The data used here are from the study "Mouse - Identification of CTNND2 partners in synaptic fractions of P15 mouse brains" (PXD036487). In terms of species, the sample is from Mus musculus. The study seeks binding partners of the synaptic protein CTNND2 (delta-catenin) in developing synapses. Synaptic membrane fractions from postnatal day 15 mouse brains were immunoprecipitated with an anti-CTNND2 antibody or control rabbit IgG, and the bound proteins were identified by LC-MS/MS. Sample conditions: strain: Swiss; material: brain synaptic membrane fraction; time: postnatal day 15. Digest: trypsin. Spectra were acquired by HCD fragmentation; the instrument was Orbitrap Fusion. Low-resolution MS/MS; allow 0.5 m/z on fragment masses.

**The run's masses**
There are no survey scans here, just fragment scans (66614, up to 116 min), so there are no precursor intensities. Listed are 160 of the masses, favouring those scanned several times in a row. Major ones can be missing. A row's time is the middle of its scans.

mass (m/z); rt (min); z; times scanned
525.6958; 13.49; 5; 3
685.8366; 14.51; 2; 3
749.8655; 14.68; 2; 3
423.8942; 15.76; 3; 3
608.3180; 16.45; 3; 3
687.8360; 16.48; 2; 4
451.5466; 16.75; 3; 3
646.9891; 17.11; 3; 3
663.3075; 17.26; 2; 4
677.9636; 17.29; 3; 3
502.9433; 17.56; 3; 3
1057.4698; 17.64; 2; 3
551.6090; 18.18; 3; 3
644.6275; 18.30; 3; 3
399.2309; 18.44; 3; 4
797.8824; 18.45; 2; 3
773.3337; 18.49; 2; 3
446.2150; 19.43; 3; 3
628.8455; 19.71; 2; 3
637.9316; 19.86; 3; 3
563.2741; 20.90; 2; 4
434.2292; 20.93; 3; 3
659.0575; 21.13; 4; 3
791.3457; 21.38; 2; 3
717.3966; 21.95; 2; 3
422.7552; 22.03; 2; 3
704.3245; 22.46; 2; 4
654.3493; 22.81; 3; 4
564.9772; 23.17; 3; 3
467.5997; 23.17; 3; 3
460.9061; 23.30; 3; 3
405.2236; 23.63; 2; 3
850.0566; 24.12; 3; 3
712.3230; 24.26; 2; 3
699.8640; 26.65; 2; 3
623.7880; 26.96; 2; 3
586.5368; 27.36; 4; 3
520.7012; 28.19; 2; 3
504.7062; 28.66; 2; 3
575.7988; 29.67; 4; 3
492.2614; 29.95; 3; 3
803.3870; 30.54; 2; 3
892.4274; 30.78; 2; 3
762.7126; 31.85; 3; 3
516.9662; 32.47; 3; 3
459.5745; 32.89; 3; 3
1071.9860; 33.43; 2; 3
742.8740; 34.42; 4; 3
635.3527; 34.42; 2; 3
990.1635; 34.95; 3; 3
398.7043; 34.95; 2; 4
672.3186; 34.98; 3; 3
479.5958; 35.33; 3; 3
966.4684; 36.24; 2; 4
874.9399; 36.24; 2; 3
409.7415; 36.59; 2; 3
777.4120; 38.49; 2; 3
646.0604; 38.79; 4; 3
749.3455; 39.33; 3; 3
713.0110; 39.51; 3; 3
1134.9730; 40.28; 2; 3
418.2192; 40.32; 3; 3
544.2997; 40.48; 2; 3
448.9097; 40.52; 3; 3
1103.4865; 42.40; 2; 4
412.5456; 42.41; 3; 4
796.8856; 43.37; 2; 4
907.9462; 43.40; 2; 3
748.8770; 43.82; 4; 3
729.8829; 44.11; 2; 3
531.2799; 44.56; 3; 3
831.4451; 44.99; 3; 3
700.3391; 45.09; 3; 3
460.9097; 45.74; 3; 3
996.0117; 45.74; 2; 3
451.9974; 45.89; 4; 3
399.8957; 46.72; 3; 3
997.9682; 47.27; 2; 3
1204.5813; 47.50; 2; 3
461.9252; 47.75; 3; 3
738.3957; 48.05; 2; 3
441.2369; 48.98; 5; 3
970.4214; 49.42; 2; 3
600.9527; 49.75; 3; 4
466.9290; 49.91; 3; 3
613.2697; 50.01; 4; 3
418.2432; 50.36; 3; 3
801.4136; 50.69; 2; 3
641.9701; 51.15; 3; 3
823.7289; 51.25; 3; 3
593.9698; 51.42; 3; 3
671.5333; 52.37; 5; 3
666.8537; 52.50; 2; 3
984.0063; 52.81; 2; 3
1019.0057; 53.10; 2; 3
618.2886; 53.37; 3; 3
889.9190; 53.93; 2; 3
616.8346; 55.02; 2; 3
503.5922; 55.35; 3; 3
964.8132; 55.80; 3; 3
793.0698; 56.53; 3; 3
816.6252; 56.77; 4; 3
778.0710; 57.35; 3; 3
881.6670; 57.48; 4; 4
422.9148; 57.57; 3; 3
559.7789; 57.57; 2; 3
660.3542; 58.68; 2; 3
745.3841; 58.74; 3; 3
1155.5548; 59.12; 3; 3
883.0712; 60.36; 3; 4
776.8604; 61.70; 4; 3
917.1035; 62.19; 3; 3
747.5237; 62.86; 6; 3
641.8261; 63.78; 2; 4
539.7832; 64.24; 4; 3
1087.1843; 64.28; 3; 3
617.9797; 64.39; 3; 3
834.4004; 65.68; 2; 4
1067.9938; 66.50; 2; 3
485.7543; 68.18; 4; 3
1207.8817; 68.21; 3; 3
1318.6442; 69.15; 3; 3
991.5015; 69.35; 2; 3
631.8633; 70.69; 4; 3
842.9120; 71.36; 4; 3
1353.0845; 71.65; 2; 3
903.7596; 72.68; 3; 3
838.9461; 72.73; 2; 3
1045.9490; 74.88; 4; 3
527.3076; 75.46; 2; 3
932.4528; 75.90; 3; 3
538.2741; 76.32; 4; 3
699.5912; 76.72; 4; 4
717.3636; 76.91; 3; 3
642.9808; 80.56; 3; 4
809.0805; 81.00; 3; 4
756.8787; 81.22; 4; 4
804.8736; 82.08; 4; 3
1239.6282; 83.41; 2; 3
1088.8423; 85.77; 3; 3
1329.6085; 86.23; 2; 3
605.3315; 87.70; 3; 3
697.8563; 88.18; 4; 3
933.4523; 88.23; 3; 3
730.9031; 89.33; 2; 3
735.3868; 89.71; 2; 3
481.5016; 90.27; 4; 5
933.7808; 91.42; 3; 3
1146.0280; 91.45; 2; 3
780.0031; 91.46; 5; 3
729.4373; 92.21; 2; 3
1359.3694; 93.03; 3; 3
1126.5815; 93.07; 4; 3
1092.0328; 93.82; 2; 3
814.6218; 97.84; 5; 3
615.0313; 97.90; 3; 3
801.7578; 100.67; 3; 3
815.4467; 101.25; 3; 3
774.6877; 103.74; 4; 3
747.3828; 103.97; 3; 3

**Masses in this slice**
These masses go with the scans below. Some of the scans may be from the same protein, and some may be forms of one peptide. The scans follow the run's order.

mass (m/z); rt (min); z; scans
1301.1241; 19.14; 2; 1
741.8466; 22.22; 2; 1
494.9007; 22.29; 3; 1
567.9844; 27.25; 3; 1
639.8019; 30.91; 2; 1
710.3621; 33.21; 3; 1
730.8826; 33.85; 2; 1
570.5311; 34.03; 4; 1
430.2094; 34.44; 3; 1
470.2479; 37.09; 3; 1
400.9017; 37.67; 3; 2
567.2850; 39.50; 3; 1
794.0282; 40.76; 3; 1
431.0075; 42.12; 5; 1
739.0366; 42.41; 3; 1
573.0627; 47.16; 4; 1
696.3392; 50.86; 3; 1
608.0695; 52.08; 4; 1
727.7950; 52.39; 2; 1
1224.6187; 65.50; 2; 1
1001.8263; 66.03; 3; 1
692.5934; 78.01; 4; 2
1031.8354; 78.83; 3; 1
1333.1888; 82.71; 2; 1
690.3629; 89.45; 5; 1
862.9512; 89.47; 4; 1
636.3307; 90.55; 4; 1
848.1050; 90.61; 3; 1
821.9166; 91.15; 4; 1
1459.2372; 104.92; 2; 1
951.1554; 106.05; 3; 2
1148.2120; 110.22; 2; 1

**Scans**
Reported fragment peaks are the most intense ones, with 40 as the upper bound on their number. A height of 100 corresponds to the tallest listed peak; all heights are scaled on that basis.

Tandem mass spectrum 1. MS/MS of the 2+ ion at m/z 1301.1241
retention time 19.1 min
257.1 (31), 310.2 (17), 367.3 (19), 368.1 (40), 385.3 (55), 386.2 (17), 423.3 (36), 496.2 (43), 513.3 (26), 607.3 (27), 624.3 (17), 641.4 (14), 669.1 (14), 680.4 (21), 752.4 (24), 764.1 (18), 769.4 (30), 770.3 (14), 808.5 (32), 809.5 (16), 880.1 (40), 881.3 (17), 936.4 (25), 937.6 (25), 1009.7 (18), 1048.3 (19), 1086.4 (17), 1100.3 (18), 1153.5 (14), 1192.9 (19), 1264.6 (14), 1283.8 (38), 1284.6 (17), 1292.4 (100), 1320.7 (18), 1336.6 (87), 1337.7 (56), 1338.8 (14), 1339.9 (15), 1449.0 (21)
Putative IDs:
1) QQQQQQQQQQQQQQQEQLYK - 0.99
Protein: Protein PRRC2B (Prrc2b, Q7TPM1)
Fragment annotation: 310.2 (y2); 423.3 (y3); 680.4 (y5); 808.5 (y6); 936.4 (y7); 1320.7 (y10); 257.1 (b2); 385.3 (b3); 513.3 (b4); 641.4 (b5); 769.4 (b6); 1153.5 (b9); 1100.3 (y17-18^2+); 367.3 (b3-18); 368.1 (b3-17); 496.2 (b4-17); 624.3 (b5-17); 752.4 (b6-17); 1264.6 (b10-17); 1292.4 (parent-18^2+); 386.2 (b3 isotope); 770.3 (b6 isotope); 809.5 (y6 isotope)

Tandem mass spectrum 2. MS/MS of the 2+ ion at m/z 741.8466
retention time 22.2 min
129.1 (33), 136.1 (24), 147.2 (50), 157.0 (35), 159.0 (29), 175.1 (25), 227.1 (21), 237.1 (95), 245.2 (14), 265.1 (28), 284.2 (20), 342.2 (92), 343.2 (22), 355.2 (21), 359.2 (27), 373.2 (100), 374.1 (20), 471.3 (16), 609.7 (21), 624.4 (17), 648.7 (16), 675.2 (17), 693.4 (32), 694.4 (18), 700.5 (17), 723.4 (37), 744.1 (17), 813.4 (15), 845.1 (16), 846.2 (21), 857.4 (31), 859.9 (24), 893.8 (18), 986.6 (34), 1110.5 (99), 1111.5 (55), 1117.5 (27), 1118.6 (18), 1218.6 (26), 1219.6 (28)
Putative IDs:
1) TYTMEGVRGDPEK - 0.99
Protein: Kinesin-like protein KIF3B (Kif3b, Q61771)
Fragment annotation: 147.2 (y1); 373.2 (y3); 857.4 (y8); 986.6 (y9); 1117.5 (y10); 1218.6 (y11); 265.1 (b2); 1110.5 (b10); 129.1 (y1-18); 355.2 (y3-18); 237.1 (a2); 136.1 (immonium Y); 374.1 (y3 isotope); 1111.5 (b10 isotope); 1118.6 (y10 isotope)

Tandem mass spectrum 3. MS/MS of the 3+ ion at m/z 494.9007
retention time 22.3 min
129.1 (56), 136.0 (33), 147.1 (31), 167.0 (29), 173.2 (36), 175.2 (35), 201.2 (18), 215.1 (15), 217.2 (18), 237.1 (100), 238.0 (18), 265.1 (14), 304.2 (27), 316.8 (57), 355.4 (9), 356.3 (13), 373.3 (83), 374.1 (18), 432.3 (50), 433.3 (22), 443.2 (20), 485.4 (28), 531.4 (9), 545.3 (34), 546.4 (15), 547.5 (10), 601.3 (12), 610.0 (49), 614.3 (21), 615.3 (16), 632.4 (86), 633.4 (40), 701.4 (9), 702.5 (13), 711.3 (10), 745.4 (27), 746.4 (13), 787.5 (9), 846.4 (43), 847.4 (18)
The same neutral mass as scan 2, at another charge and at about the same time. Recurring here: that scan's b2, y1 and y3.
Putative IDs:
1) TYTMEGVRGDPEK - 0.90
Protein: Kinesin-like protein KIF3B (Kif3b, Q61771)
Fragment annotation: 147.1 (y1); 373.3 (y3); 545.3 (y5); 701.4 (y6); 610.0 (y11^2+); 265.1 (b2); 129.1 (y1-18); 356.3 (y3-17); 237.1 (a2); 136.0 (immonium Y); 374.1 (y3 isotope); 546.4 (y5 isotope)

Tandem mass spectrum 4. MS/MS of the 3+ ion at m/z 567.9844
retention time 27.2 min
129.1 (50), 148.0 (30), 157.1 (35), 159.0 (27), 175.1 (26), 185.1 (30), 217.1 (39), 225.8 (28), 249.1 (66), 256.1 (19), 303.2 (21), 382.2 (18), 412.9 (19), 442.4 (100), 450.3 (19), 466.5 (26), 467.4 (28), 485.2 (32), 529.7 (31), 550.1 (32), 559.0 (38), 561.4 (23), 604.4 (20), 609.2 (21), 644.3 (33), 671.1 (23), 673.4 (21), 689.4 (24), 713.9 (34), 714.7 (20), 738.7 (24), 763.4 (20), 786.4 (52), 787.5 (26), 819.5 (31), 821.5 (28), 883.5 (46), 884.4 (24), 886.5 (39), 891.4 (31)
Putative IDs:
1) RVPPPGSQPPVLNTSR - 0.90
Protein: Protein PRRC2B (Prrc2b, Q7TPM1)
Fragment annotation: 175.1 (y1); 689.4 (y6); 786.4 (y7); 883.5 (y8); 442.4 (y8^2+); 550.1 (y10^2+); 256.1 (b2); 450.3 (b4); 225.8 (b4^2+); 604.4 (b6); 819.5 (b8); 157.1 (y1-18); 673.4 (b7-18); 129.1 (a1); 787.5 (y7 isotope); 884.4 (y8 isotope)

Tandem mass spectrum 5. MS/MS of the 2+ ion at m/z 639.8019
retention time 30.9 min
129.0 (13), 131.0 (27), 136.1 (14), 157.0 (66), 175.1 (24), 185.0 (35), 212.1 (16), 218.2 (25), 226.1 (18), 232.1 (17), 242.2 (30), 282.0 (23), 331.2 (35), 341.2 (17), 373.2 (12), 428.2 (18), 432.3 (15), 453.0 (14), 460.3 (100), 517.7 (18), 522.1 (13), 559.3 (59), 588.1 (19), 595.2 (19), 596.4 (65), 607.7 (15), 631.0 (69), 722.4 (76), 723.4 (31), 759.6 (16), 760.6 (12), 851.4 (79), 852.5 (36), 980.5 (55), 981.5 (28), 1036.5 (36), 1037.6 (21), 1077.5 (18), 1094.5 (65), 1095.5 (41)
Putative IDs:
1) SPNEEYVEVGR - 0.99
Protein: cAMP-dependent protein kinase type I-beta regulatory subunit (Prkar1b, P12849)
Fragment annotation: 175.1 (y1); 232.1 (y2); 331.2 (y3); 460.3 (y4); 559.3 (y5); 722.4 (y6); 851.4 (y7); 980.5 (y8); 1094.5 (y9); 596.4 (y10^2+); 185.0 (b2); 428.2 (b4); 1077.5 (y9-17); 282.0 (b3-17); 157.0 (a2 or y1-18); 631.0 (parent-18^2+); 136.1 (immonium Y); 723.4 (y6 isotope); 852.5 (y7 isotope); 981.5 (y8 isotope); 1095.5 (y9 isotope)

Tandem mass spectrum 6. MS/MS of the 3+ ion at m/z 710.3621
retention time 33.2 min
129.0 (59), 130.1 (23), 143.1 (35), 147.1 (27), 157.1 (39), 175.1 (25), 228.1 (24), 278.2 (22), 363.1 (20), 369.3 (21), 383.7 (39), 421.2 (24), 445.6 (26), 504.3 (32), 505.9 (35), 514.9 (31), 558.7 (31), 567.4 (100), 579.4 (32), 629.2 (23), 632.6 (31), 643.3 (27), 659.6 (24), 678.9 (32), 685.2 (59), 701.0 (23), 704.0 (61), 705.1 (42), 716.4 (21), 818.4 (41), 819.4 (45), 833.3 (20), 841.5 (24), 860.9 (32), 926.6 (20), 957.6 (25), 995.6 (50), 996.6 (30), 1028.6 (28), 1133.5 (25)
Putative IDs:
1) GARGPLSHNQDPGPPPEVFR as its M+1 isotope - 0.80
Protein: WD repeat and coiled-coil-containing protein (Wdcp, A0A1Y7VJP4), if the peptide is right
Fragment annotation: 175.1 (y1); 841.5 (y7); 995.6 (y9); 129.0 (b2); 143.1 (b3^2+); 445.6 (b9^2+); 1133.5 (b11); 567.4 (b11^2+); 157.1 (y1-18); 629.2 (y5-18); 421.2 (y3 or b5-18); 704.0 (parent-18^3+); 996.6 (y9 isotope)

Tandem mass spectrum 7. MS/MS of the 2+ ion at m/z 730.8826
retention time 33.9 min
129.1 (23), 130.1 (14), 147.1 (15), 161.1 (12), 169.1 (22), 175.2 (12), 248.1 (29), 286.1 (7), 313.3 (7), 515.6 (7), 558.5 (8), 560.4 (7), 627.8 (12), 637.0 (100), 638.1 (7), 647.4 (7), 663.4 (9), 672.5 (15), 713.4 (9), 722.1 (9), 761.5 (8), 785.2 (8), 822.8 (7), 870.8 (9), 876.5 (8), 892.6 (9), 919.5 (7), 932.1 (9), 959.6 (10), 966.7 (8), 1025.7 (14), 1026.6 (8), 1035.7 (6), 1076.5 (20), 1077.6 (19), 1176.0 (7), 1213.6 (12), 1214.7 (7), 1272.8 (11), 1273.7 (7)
Putative IDs:
1) STPVSLDERIDTK - 0.99
Protein: DmX-like protein 1 (Dmxl1, Q6PNC0)
Fragment annotation: 147.1 (y1); 248.1 (y2); 761.5 (y6); 876.5 (y7); 1076.5 (y9); 1272.8 (y11); 637.0 (y11^2+); 286.1 (b3); 1213.6 (b11); 129.1 (y1-18); 627.8 (y11-18^2+); 161.1 (a2); 722.1 (parent-18^2+); 1214.7 (b11 isotope); 1273.7 (y11 isotope)

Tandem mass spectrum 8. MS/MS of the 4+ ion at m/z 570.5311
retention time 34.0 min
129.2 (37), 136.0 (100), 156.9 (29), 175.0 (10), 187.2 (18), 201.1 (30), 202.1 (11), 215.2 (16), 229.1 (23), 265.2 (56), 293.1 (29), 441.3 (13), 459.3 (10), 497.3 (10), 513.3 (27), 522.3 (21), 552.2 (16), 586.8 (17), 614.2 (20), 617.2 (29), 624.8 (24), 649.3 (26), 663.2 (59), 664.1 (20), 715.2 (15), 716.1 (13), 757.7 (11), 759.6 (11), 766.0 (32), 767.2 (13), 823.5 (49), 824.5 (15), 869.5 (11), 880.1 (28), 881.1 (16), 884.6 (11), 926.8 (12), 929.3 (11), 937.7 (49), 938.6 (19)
Putative IDs:
1) YEIDLDTSDHAHLEHISRK - 0.99
Protein: ATP-dependent 6-phosphofructokinase, muscle type (Pfkm, P47857)
Fragment annotation: 614.2 (y10^2+); 715.2 (y12^2+); 766.0 (y13^2+); 823.5 (y14^2+); 937.7 (y16^2+); 663.2 (y17^3+); 293.1 (b2); 129.2 (y1-18); 265.2 (a2); 880.1 (y15^2+ or b15-18^2+); 136.0 (immonium Y)

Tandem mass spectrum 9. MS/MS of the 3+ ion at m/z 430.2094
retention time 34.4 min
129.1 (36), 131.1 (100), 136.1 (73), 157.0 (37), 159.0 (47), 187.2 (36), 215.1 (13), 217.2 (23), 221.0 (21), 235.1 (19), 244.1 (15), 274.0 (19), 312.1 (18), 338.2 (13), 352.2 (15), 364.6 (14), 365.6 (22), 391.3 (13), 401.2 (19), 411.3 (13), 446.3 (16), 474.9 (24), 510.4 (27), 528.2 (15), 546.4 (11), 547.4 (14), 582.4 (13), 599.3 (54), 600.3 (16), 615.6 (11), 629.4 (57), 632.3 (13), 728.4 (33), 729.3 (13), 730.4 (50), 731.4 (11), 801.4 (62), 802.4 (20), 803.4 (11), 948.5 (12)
Putative IDs:
1) SADTLAMGMHVR - 0.99
Protein: Protein PRRC2B (Prrc2b, Q7TPM1)
Fragment annotation: 411.3 (y3); 599.3 (y5); 730.4 (y6); 801.4 (y7); 159.0 (b2); 157.0 (y1-18); 131.1 (a2); 274.0 (b3 or y2); 365.6 (y6^2+ or b8-18^2+); 401.2 (y7^2+ or y11^3+); 600.3 (y5 isotope); 731.4 (y6 isotope); 802.4 (y7 isotope)

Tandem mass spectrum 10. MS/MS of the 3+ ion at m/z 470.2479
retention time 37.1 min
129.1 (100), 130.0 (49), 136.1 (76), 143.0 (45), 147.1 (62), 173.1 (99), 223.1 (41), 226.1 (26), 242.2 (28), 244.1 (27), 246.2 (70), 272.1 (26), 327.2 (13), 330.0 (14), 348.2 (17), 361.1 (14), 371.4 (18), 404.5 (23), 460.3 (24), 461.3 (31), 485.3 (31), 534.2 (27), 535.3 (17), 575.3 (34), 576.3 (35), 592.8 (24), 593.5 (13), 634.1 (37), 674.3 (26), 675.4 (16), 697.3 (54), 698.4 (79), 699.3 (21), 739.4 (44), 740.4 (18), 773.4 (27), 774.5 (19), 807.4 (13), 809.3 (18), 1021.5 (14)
Putative IDs:
1) AASYDKVVDVDVK - 0.99
Protein: Kinesin-like protein KIF3B (Kif3b, Q61771)
Fragment annotation: 147.1 (y1); 246.2 (y2); 361.1 (y3); 460.3 (y4); 575.3 (y5); 674.3 (y6); 773.4 (y7); 634.1 (y11^2+); 143.0 (b2); 129.1 (y1-18); 136.1 (immonium Y)

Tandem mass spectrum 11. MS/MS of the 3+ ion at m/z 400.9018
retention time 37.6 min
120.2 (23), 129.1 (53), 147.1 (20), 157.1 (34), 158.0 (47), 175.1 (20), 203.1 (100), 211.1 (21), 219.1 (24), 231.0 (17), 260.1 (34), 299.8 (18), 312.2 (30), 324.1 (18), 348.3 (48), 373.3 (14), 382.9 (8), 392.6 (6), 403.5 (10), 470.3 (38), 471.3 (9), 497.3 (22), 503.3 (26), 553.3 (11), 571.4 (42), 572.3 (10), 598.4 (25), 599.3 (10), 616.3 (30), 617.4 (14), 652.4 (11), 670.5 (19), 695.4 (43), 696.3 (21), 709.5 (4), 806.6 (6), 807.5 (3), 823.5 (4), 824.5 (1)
Putative IDs: not identified

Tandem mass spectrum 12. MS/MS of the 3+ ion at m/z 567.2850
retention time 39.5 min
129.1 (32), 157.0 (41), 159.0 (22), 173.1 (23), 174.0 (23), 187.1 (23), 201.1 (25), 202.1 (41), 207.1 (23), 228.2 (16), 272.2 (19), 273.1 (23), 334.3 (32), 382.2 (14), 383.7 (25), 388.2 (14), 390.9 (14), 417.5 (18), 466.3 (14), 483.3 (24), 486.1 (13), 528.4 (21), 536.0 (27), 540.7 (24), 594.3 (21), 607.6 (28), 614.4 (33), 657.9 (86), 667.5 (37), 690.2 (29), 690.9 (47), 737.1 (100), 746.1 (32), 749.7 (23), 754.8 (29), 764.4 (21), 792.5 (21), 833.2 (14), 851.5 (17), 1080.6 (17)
Putative IDs:
1) NSAISFDNSGIQYRK - 0.99
Protein: Gamma-aminobutyric acid receptor subunit beta-3 (Gabrb3, P63080)
Fragment annotation: 466.3 (y3); 594.3 (y4); 764.4 (y6); 851.5 (y7); 483.3 (y8^2+); 1080.6 (y9); 540.7 (y9^2+); 614.4 (y10^2+); 657.9 (y11^2+); 749.7 (y13^2+); 202.1 (b2); 273.1 (b3); 129.1 (y1-18); 417.5 (y7-18^2+); 174.0 (a2)

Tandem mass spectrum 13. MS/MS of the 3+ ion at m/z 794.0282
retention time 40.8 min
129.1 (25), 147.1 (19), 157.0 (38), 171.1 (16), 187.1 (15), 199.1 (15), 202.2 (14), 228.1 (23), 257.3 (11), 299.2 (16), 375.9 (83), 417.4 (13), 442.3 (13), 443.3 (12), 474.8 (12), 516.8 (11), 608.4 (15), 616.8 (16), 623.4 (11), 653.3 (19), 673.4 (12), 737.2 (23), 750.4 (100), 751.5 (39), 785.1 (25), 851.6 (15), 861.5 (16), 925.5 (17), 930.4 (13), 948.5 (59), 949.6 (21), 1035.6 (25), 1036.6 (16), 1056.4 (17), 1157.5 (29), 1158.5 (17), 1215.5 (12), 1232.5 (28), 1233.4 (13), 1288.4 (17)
Putative IDs:
1) SNSQCDSHDEEISPTPPNPVVK - 0.90
Protein: cAMP-dependent protein kinase type I-beta regulatory subunit (Prkar1b, P12849)
Fragment annotation: 147.1 (y1); 442.3 (y4); 653.3 (y6); 750.4 (y7); 375.9 (y7^2+); 851.6 (y8); 948.5 (y9); 474.8 (y9^2+); 1035.6 (y10); 202.2 (b2); 1232.5 (b11); 616.8 (b11^2+); 673.4 (b12^2+); 129.1 (y1-18); 228.1 (y2-18); 751.5 (y7 isotope); 949.6 (y9 isotope); 1036.6 (y10 isotope); 1233.4 (b11 isotope)

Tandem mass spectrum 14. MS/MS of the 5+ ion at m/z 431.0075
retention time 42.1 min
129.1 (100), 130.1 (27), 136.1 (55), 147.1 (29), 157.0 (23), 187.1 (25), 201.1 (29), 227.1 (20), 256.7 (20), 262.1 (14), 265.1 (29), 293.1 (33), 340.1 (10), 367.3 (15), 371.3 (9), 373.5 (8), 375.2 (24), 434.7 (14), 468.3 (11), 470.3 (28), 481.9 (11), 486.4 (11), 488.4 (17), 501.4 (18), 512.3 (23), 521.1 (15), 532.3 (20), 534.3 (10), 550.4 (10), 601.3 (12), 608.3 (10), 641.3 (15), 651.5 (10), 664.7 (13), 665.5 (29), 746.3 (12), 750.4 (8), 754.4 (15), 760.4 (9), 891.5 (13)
Against scan 8, this peptide measures about 128.09 Da lighter. Shared peaks include scan 8's b2. Shifted by that mass, divided by the ion's charge: that scan's y10^2+ to 550.4 (y9^2+ here), y12^2+ to 651.5 (y11^2+ here).
Putative IDs:
1) YEIDLDTSDHAHLEHISR - 0.99
Protein: ATP-dependent 6-phosphofructokinase, muscle type (Pfkm, P47857)
Fragment annotation: 262.1 (y2); 375.2 (y3); 512.3 (y4); 256.7 (y4^2+); 641.3 (y5); 754.4 (y6); 891.5 (y7); 481.9 (y8^2+); 550.4 (y9^2+); 651.5 (y11^2+); 434.7 (y11^3+); 293.1 (b2); 521.1 (b4); 157.0 (y1-18); 750.4 (y13-18^2+); 265.1 (a2); 136.1 (immonium Y)

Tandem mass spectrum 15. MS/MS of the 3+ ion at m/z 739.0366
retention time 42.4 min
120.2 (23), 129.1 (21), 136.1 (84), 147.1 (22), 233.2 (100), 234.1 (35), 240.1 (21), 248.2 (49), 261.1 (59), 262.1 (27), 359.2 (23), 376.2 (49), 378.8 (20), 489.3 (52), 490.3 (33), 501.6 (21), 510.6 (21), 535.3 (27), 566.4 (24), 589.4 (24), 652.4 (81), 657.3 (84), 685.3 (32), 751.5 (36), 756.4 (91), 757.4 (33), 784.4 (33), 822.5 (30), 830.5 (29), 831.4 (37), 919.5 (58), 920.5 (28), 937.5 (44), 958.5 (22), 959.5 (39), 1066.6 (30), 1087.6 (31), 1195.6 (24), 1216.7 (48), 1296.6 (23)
Putative IDs:
1) RGGVSAEVYTEEDAVSYVRK - 0.99
Protein: cAMP-dependent protein kinase type I-beta regulatory subunit (Prkar1b, P12849)
Fragment annotation: 147.1 (y1); 652.4 (y5); 751.5 (y6); 376.2 (y6^2+); 822.5 (y7); 937.5 (y8); 1066.6 (y9); 1195.6 (y10); 1296.6 (y11); 657.3 (b7); 756.4 (b8); 378.8 (b8^2+); 919.5 (b9); 510.6 (b10^2+); 589.4 (y10-18^2+); 566.4 (b11-18^2+); 129.1 (a1 or y1-18); 136.1 (immonium Y); 757.4 (b8 isotope)

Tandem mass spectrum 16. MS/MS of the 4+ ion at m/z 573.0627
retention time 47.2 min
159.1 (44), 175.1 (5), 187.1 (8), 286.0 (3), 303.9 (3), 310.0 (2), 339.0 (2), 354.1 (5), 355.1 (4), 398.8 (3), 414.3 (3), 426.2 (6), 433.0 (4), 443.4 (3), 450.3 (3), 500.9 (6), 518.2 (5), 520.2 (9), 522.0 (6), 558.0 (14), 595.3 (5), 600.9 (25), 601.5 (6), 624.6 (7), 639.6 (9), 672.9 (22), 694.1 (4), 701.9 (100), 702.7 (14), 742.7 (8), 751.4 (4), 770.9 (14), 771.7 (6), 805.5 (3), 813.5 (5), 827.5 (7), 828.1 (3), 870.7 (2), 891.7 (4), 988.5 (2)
Putative IDs:
1) YNQSLVTAELQRLAEKQAAR - 0.90
Protein: Tubulin polyglutamylase TTLL5 (Ttll5, Q8CHB8)
Fragment annotation: 175.1 (y1); 159.1 (y3^2+); 522.0 (y9^2+); 742.7 (y13^2+); 624.6 (b11^2+); 701.9 (b12^2+); 988.5 (b9-18)

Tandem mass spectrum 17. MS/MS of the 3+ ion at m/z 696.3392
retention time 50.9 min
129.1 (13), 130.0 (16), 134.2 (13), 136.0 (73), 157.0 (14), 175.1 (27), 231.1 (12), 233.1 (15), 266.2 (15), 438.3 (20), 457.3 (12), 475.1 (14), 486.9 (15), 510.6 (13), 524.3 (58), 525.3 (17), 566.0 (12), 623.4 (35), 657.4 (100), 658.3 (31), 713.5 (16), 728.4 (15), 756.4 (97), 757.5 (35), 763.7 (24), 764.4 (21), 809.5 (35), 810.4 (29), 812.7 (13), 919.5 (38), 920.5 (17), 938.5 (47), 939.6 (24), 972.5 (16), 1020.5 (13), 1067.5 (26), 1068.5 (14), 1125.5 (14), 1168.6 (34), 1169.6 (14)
Relative to scan 15, the neutral mass is about 128.09 Da lighter. Shared peaks include scan 15's b7, b8 and b9. Shifted by that mass: scan 15's y5 to 524.3 (y4 here), y6 to 623.4 (y5 here), y8 to 809.5 (y7 here), y9 to 938.5 (y8 here), y10 to 1067.5 (y9 here).
Putative IDs:
1) RGGVSAEVYTEEDAVSYVR - 0.99
Protein: cAMP-dependent protein kinase type I-beta regulatory subunit (Prkar1b, P12849)
Fragment annotation: 175.1 (y1); 524.3 (y4); 623.4 (y5); 809.5 (y7); 938.5 (y8); 1067.5 (y9); 1168.6 (y10); 457.3 (b5); 657.4 (b7); 756.4 (b8); 919.5 (b9); 1020.5 (b10); 129.1 (a1); 136.0 (immonium Y); 525.3 (y4 isotope); 658.3 (b7 isotope); 757.5 (b8 isotope); 939.6 (y8 isotope); 1068.5 (y9 isotope); 1169.6 (y10 isotope)

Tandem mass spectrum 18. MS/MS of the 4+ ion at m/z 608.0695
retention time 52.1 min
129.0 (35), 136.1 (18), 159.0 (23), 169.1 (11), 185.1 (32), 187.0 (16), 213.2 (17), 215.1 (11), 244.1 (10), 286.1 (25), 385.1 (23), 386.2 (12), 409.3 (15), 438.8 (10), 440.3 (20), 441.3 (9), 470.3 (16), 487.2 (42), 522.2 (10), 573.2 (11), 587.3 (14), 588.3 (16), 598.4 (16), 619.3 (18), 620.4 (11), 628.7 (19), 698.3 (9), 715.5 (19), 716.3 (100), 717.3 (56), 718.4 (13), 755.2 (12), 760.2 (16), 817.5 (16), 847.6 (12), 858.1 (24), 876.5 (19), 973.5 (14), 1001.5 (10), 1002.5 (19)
Putative IDs:
1) RALVFQPVTELKDQTDFEHR - 0.90
Protein: ATP-dependent 6-phosphofructokinase, muscle type (Pfkm, P47857)
Fragment annotation: 588.3 (y4); 760.2 (y12^2+); 858.1 (y14^2+); 440.3 (b4); 587.3 (b5); 715.5 (b6); 129.0 (a1)

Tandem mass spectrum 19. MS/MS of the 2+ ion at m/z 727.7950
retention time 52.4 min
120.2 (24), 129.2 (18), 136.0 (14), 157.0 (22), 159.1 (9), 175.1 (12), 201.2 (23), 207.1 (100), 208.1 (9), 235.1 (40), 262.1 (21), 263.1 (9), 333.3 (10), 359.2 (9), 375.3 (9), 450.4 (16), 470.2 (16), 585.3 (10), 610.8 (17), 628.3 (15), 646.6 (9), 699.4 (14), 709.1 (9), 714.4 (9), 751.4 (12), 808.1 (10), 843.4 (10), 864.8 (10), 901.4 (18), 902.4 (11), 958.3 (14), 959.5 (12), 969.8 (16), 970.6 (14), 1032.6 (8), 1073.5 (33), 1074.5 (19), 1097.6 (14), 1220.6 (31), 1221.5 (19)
Putative IDs:
1) SFFDDEEDHWK - 0.99
Protein: Kinesin-like protein KIF3B (Kif3b, Q61771)
Fragment annotation: 333.3 (y2); 470.2 (y3); 585.3 (y4); 714.4 (y5); 843.4 (y6); 958.3 (y7); 1073.5 (y8); 1220.6 (y9); 610.8 (y9^2+); 235.1 (b2); 129.2 (y1-18); 207.1 (a2); 120.2 (immonium F); 159.1 (immonium W); 1074.5 (y8 isotope); 1221.5 (y9 isotope)

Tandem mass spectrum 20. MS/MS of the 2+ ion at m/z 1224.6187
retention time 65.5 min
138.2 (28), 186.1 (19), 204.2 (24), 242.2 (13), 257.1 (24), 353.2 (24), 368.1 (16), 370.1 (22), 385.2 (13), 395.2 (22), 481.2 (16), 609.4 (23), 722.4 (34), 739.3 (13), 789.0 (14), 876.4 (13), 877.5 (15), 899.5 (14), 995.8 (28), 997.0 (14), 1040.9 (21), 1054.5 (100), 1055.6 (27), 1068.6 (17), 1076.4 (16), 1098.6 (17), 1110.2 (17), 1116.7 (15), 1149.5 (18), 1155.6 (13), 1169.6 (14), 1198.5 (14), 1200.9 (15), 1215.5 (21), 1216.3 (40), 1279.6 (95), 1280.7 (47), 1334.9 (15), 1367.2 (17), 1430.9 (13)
Putative IDs:
1) QLQQQLSNTQPQPSTNIFGRY - 0.90
Protein: Mediator of RNA polymerase II transcription subunit 12 (Med12, A2AGH6)
Fragment annotation: 395.2 (y3); 1054.5 (y9); 1279.6 (y11); 242.2 (b2); 370.1 (b3); 739.3 (b6); 1169.6 (b10); 353.2 (b3-17); 481.2 (b4-17); 609.4 (b5-17); 722.4 (b6-17); 1215.5 (parent-18^2+); 1055.6 (y9 isotope); 1280.7 (y11 isotope)

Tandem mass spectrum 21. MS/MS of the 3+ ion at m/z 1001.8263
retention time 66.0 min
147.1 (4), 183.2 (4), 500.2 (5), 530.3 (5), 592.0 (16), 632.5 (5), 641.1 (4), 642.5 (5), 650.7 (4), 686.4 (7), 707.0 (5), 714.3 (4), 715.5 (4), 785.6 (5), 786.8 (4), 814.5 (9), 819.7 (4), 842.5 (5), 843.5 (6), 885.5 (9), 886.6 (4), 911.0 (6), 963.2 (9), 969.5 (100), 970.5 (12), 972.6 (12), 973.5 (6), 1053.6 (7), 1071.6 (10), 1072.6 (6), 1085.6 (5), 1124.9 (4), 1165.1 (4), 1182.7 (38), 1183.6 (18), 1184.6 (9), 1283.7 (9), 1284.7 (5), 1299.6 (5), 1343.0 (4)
Putative IDs:
1) FSHQTLQQTPMMGTMTPLSAQGVQAGVR as its M+1 isotope - 0.99
Protein: Mediator of RNA polymerase II transcription subunit 12 (Med12, A2AGH6)
Fragment annotation: 530.3 (y5); 686.4 (y7); 814.5 (y8); 885.5 (y9); 972.6 (y10); 1085.6 (y11); 1182.7 (y12); 592.0 (y12^2+); 1283.7 (y13); 642.5 (y13^2+); 500.2 (b4); 714.3 (b6); 842.5 (b7); 1071.6 (b9); 1299.6 (b11); 911.0 (b16^2+); 843.5 (y17-18^2+); 1053.6 (b9-18); 886.6 (y9 isotope); 973.5 (y10 isotope); 1072.6 (b9 isotope); 1183.6 (y12 isotope); 1284.7 (y13 isotope)

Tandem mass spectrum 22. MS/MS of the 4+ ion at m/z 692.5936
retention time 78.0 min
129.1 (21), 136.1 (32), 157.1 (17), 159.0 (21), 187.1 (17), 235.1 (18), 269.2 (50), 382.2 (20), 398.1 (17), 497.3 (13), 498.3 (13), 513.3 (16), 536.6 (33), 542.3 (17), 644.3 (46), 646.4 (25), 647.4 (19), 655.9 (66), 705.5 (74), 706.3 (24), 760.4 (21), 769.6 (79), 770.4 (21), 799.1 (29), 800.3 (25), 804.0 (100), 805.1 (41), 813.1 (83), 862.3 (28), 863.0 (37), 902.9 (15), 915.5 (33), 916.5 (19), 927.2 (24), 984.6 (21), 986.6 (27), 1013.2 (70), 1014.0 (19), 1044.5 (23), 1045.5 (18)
Putative IDs:
1) SSRPPEIREEEVQSVEDGVFDIHL - 0.99
Protein: RAS guanyl-releasing protein 2 (Rasgrp2, Q9QUG9)
Fragment annotation: 269.2 (y2); 382.2 (y3); 497.3 (y4); 644.3 (y5); 915.5 (y8); 1044.5 (y9); 655.9 (b11^2+); 705.5 (b12^2+); 769.6 (b13^2+); 513.3 (b13^3+); 813.1 (b14^2+); 542.3 (b14^3+); 862.3 (b15^2+); 927.2 (b16^2+); 984.6 (b17^2+); 1013.2 (b18^2+); 157.1 (b2-18); 760.4 (b13-18^2+); 804.0 (b14-18^2+); 916.5 (y8 isotope); 1045.5 (y9 isotope)

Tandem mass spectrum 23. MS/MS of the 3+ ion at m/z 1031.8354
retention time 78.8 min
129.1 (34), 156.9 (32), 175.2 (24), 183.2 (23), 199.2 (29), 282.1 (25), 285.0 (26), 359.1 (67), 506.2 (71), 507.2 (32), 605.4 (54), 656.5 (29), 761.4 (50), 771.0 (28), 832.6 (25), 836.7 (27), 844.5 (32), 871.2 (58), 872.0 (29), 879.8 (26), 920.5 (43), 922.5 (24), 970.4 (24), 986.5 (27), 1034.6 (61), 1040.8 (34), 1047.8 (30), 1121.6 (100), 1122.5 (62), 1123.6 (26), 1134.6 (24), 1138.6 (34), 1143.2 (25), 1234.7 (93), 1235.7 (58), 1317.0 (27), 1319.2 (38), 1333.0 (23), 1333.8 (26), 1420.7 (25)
Putative IDs:
1) GVGVAAQMSHLSGSSGNMSVLSDSAGVVFPSR as its M+2 isotope - 0.90
Protein: NHS-like protein 1 (Nhsl1, Q8CAF4)
Fragment annotation: 175.2 (y1); 359.1 (y3); 506.2 (y4); 605.4 (y5); 761.4 (y7); 832.6 (y8); 1034.6 (y10); 1121.6 (y11); 1234.7 (y12); 1333.8 (y13); 1420.7 (y14); 1319.2 (y26^2+); 1138.6 (b12); 771.0 (b17^2+); 836.7 (b18^2+); 986.5 (b21^2+); 129.1 (a2); 879.8 (b19^2+ or y26^3+); 920.5 (b20-18^2+ or b10-18); 507.2 (y4 isotope); 1122.5 (y11 isotope); 1235.7 (y12 isotope)

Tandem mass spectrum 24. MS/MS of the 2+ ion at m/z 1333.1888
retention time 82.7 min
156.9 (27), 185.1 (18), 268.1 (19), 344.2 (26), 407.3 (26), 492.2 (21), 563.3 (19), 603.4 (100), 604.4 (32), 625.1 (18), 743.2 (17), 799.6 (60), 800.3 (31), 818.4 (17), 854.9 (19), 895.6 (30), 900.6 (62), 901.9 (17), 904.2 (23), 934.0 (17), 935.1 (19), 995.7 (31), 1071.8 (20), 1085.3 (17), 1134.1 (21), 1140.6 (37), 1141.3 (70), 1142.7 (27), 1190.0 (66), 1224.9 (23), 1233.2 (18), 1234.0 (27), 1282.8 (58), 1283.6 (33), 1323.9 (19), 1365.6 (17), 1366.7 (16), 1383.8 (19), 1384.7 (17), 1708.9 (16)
Putative IDs:
1) VTSPSSGYSSQSNTPTALTPVPVFLK - 0.90
Protein: NHS-like protein 1 (Nhsl1, Q8CAF4)
Fragment annotation: 407.3 (y3); 603.4 (y5); 799.6 (y7); 900.6 (y8); 1282.8 (y12); 1383.8 (y13); 1141.3 (y22^2+); 1190.0 (y23^2+); 1233.2 (y24^2+); 935.1 (y18-18^2+); 1365.6 (b14-18); 1140.6 (a12); 604.4 (y5 isotope); 1283.6 (y12 isotope); 1366.7 (b14-18 isotope); 1384.7 (y13 isotope)

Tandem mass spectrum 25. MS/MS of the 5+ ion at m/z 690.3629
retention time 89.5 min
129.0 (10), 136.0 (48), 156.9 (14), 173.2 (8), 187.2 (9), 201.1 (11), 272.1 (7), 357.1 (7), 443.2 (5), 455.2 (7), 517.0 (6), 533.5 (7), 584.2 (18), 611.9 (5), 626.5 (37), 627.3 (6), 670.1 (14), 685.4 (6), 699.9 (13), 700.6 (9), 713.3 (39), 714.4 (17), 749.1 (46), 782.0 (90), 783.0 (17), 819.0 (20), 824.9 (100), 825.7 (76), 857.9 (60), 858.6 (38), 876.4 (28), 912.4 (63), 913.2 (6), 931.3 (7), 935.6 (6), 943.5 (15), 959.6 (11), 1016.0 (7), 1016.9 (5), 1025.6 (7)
Putative IDs:
1) RSPNEEYVEVGRLGPSDYFGEIALLLNRPR as its M+1 isotope - 0.98
Protein: cAMP-dependent protein kinase type I-beta regulatory subunit (Prkar1b, P12849)
Fragment annotation: 272.1 (y2); 533.5 (y9^2+); 626.5 (y11^2+); 931.3 (y16^2+); 959.6 (y17^2+); 749.1 (y20^3+); 782.0 (y21^3+); 824.9 (y22^3+); 857.9 (y23^3+); 912.4 (y24^3+); 455.2 (b4); 584.2 (b5); 713.3 (b6); 357.1 (b6^2+); 876.4 (b7); 943.5 (b17^2+); 935.6 (y8-17); 819.0 (y22-18^3+); 129.0 (a1); 685.4 (a6); 699.9 (y12^2+ or b12-18^2+); 136.0 (immonium Y); 714.4 (b6 isotope)

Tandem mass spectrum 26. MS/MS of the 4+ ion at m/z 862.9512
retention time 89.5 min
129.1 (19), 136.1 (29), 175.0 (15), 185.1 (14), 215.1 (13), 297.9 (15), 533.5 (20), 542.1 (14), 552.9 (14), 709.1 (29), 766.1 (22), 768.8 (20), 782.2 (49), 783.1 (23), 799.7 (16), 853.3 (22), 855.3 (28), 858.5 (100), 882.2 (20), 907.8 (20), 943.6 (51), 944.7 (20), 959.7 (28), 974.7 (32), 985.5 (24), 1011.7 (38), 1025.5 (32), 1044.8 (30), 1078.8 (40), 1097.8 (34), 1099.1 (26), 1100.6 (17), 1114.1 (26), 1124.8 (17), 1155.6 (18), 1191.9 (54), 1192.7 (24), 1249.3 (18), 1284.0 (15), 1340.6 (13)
Putative IDs:
1) RSPNEEYVEVGRLGPSDYFGEIALLLNRPR as its M+2 isotope - 0.65
Protein: cAMP-dependent protein kinase type I-beta regulatory subunit (Prkar1b, P12849), if the peptide is right
Fragment annotation: 175.0 (y1); 542.1 (y4); 533.5 (y9^2+); 959.7 (y17^2+); 782.2 (y21^3+); 1097.8 (y29^3+); 552.9 (b9^2+); 709.1 (b12^2+); 943.6 (b17^2+); 1191.9 (b21^2+); 1284.0 (b23^2+); 1340.6 (b24^2+); 129.1 (a1); 1114.1 (y20-17^2+ or y20-18^2+); 136.1 (immonium Y)

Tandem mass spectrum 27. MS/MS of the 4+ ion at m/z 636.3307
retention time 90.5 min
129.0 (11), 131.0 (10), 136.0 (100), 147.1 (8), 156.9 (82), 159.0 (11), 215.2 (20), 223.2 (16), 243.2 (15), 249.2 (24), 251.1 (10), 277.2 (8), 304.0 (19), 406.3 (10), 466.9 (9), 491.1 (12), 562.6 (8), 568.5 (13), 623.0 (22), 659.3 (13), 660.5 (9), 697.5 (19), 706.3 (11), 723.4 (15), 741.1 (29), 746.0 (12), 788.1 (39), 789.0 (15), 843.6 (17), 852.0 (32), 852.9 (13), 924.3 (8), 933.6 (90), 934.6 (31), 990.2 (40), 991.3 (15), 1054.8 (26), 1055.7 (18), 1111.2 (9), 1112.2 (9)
Putative IDs:
1) ASYLEIYQEEIRDLLSKDQTK - 0.99
Protein: Kinesin-like protein KIF3B (Kif3b, Q61771)
Fragment annotation: 147.1 (y1); 491.1 (y4); 706.3 (y6); 466.9 (y8^2+); 788.1 (y13^2+); 852.0 (y14^2+); 568.5 (y14^3+); 933.6 (y15^2+); 623.0 (y15^3+); 990.2 (y16^2+); 1054.8 (y17^2+); 1111.2 (y18^2+); 741.1 (y18^3+); 159.0 (b2); 129.0 (y1-18); 924.3 (y15-18^2+); 131.0 (a2); 659.3 (b6-18 or y11^2+); 723.4 (y12^2+ or b18^3+); 136.0 (immonium Y)

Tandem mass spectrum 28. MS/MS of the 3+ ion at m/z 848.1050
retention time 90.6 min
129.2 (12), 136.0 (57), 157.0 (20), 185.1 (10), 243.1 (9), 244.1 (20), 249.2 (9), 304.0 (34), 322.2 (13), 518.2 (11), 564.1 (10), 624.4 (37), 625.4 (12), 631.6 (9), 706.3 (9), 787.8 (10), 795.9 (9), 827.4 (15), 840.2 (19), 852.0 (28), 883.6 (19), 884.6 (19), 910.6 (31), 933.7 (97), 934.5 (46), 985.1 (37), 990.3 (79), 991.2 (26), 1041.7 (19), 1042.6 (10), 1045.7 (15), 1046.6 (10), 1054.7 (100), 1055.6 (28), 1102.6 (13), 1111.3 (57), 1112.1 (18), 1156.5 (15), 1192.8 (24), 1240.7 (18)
The same neutral mass as scan 27, at another charge and at about the same time. Recurring here: that scan's y6, y13^2+, y14^2+, y15^2+, y16^2+, y17^2+ and y18^2+.
Putative IDs:
1) ASYLEIYQEEIRDLLSKDQTK - 0.90
Protein: Kinesin-like protein KIF3B (Kif3b, Q61771)
Fragment annotation: 706.3 (y6); 787.8 (y13^2+); 852.0 (y14^2+); 933.7 (y15^2+); 990.3 (y16^2+); 1054.7 (y17^2+); 1111.3 (y18^2+); 1192.8 (y19^2+); 322.2 (b3); 564.1 (b5); 840.2 (b7); 129.2 (y1-18); 1045.7 (y17-18^2+); 304.0 (b3-18); 136.0 (immonium Y)

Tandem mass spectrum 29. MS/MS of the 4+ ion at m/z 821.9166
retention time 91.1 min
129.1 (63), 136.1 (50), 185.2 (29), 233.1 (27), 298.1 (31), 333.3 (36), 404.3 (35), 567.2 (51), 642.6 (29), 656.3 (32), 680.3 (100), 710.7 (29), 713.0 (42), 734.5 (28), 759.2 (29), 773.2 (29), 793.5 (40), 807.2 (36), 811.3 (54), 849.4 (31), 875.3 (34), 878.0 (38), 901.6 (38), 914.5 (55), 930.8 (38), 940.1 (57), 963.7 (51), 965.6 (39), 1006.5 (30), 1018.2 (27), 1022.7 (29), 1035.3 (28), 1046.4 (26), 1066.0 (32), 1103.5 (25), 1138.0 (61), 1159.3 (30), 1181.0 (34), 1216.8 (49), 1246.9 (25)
Putative IDs:
1) VKKPVIAAVNGYALGGGCELAMMCDIIYAGEK - 0.90
Protein: Enoyl-CoA hydratase, mitochondrial (Echs1, Q8BH95)
Fragment annotation: 333.3 (y3); 404.3 (y4); 567.2 (y5); 680.3 (y6); 793.5 (y7); 930.8 (y18^2+); 656.3 (b13^2+); 713.0 (b14^2+); 914.5 (b19^2+); 1006.5 (b21^2+); 1138.0 (b23^2+); 1246.9 (b25^2+); 129.1 (y1-18); 136.1 (immonium Y)

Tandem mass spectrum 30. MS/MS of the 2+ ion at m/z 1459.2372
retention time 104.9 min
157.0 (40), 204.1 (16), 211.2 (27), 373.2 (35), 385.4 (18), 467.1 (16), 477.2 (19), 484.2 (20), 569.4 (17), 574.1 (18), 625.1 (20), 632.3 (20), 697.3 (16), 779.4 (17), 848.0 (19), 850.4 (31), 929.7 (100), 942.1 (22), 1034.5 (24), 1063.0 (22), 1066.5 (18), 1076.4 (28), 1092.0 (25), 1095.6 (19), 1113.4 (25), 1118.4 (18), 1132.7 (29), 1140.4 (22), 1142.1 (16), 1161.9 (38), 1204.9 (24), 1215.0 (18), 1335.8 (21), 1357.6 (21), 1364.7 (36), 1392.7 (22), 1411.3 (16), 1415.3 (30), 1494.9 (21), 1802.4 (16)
Putative IDs:
1) AYYLEPLPLPPEDEEPPAPALLEPEK - 0.60
Protein: Mediator of RNA polymerase II transcription subunit 12 (Med12, A2AGH6), if the peptide is right
Fragment annotation: 373.2 (y3); 1161.9 (y11); 929.7 (y17^2+); 1034.5 (y19^2+); 850.4 (b7); 484.2 (y4-18)

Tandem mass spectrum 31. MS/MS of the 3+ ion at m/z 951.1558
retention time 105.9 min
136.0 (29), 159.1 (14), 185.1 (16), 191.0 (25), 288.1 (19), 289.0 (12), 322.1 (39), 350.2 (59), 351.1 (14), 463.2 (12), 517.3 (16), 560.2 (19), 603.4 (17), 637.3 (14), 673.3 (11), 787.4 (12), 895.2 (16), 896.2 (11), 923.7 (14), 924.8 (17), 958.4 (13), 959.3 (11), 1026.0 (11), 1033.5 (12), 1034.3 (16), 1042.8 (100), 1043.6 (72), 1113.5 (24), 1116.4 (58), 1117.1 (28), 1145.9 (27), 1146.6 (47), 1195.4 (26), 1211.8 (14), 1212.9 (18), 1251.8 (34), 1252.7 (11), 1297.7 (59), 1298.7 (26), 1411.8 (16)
Putative IDs:
1) YWISAFPAEFDLNPELAEQIKELK - 0.90
Protein: RAS guanyl-releasing protein 2 (Rasgrp2, Q9QUG9)
Fragment annotation: 517.3 (y4); 1297.7 (y11); 1411.8 (y12); 1042.8 (y18^2+); 1116.4 (y19^2+); 1195.4 (y21^2+); 1251.8 (y22^2+); 350.2 (b2); 463.2 (b3); 603.4 (b5-18); 322.1 (a2); 958.4 (y8 or y16^2+); 136.0 (immonium Y); 159.1 (immonium W); 351.1 (b2 isotope); 1298.7 (y11 isotope)

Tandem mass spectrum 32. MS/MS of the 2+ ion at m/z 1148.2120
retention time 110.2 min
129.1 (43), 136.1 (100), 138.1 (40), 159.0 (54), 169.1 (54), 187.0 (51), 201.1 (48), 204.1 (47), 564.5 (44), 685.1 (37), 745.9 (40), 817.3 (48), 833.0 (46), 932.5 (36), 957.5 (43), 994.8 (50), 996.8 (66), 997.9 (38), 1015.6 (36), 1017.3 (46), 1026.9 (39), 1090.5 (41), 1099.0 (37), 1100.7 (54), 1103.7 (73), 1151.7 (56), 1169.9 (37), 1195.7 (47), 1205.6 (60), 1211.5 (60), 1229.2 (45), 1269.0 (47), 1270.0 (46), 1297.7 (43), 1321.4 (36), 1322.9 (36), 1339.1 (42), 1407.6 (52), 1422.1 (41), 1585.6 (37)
Putative IDs: not identified

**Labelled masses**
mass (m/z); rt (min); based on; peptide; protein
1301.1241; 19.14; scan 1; QQQQQQQQQQQQQQQEQLYK; Prrc2b
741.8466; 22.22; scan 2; TYTMEGVRGDPEK; Kif3b
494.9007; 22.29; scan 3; TYTMEGVRGDPEK; Kif3b
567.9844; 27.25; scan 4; RVPPPGSQPPVLNTSR; Prrc2b
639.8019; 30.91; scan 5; SPNEEYVEVGR; Prkar1b
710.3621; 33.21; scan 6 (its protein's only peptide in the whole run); GARGPLSHNQDPGPPPEVFR as its M+1 isotope (uncertain); Wdcp, if the peptide is right (rests on one peptide)
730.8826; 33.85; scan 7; STPVSLDERIDTK; Dmxl1
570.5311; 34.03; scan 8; YEIDLDTSDHAHLEHISRK; Pfkm
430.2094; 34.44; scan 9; SADTLAMGMHVR; Prrc2b
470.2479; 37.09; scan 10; AASYDKVVDVDVK; Kif3b
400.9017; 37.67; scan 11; unknown; -
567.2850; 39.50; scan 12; NSAISFDNSGIQYRK; Gabrb3
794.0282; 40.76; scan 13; SNSQCDSHDEEISPTPPNPVVK; Prkar1b
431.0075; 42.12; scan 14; YEIDLDTSDHAHLEHISR; Pfkm
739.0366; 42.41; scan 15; RGGVSAEVYTEEDAVSYVRK; Prkar1b
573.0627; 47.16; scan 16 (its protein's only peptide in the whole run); YNQSLVTAELQRLAEKQAAR; Ttll5 (rests on one peptide)
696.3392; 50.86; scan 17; RGGVSAEVYTEEDAVSYVR; Prkar1b
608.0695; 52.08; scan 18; RALVFQPVTELKDQTDFEHR; Pfkm
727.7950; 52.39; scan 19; SFFDDEEDHWK; Kif3b
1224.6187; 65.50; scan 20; QLQQQLSNTQPQPSTNIFGRY; Med12
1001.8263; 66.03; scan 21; FSHQTLQQTPMMGTMTPLSAQGVQAGVR as its M+1 isotope; Med12
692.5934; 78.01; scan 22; SSRPPEIREEEVQSVEDGVFDIHL; Rasgrp2
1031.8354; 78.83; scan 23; GVGVAAQMSHLSGSSGNMSVLSDSAGVVFPSR as its M+2 isotope; Nhsl1
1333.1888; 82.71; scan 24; VTSPSSGYSSQSNTPTALTPVPVFLK; Nhsl1
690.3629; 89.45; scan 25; RSPNEEYVEVGRLGPSDYFGEIALLLNRPR as its M+1 isotope; Prkar1b
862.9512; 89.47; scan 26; RSPNEEYVEVGRLGPSDYFGEIALLLNRPR as its M+2 isotope (uncertain); Prkar1b, if the peptide is right
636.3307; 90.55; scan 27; ASYLEIYQEEIRDLLSKDQTK; Kif3b
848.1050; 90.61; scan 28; ASYLEIYQEEIRDLLSKDQTK; Kif3b
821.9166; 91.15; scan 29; VKKPVIAAVNGYALGGGCELAMMCDIIYAGEK; Echs1
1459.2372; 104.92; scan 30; AYYLEPLPLPPEDEEPPAPALLEPEK (uncertain); Med12, if the peptide is right
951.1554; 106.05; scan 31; YWISAFPAEFDLNPELAEQIKELK; Rasgrp2
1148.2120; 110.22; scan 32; unknown; -

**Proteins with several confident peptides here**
- Scans 1, 4 and 9: 3 peptides of Protein PRRC2B (Prrc2b, Q7TPM1). These scans cover residues 640-659, 781-792 and 1427-1442 of its 1486 residues.
- Scans 2, 3, 10, 19, 27 and 28: 4 peptides of Kinesin-like protein KIF3B (Kif3b, Q61771). These scans cover residues 25-37, 103-115, 142-162 and 603-613 of its 747 residues.
- Scans 5, 13, 15, 17 and 25: 5 peptides of cAMP-dependent protein kinase type I-beta regulatory subunit (Prkar1b, P12849). These scans cover residues 71-92, 97-116 and 306-335 of its 381 residues. Scan 26 may belong here too.
- Scans 8, 14 and 18: 3 peptides of ATP-dependent 6-phosphofructokinase, muscle type (Pfkm, P47857). These scans cover residues 716-735 and 755-773 of its 780 residues.
- Scans 20 and 21: 2 peptides of Mediator of RNA polymerase II transcription subunit 12 (Med12, A2AGH6). These scans cover residues 2021-2048 and 2170-2190 of its 2190 residues. Scan 30 may belong here too.
- Scans 22 and 31: 2 peptides of RAS guanyl-releasing protein 2 (Rasgrp2, Q9QUG9). These scans cover residues 81-104 and 585-608 of its 608 residues.
- Scans 23 and 24: 2 peptides of NHS-like protein 1 (Nhsl1, Q8CAF4). These scans cover residues 288-319 and 839-864 of its 1587 residues.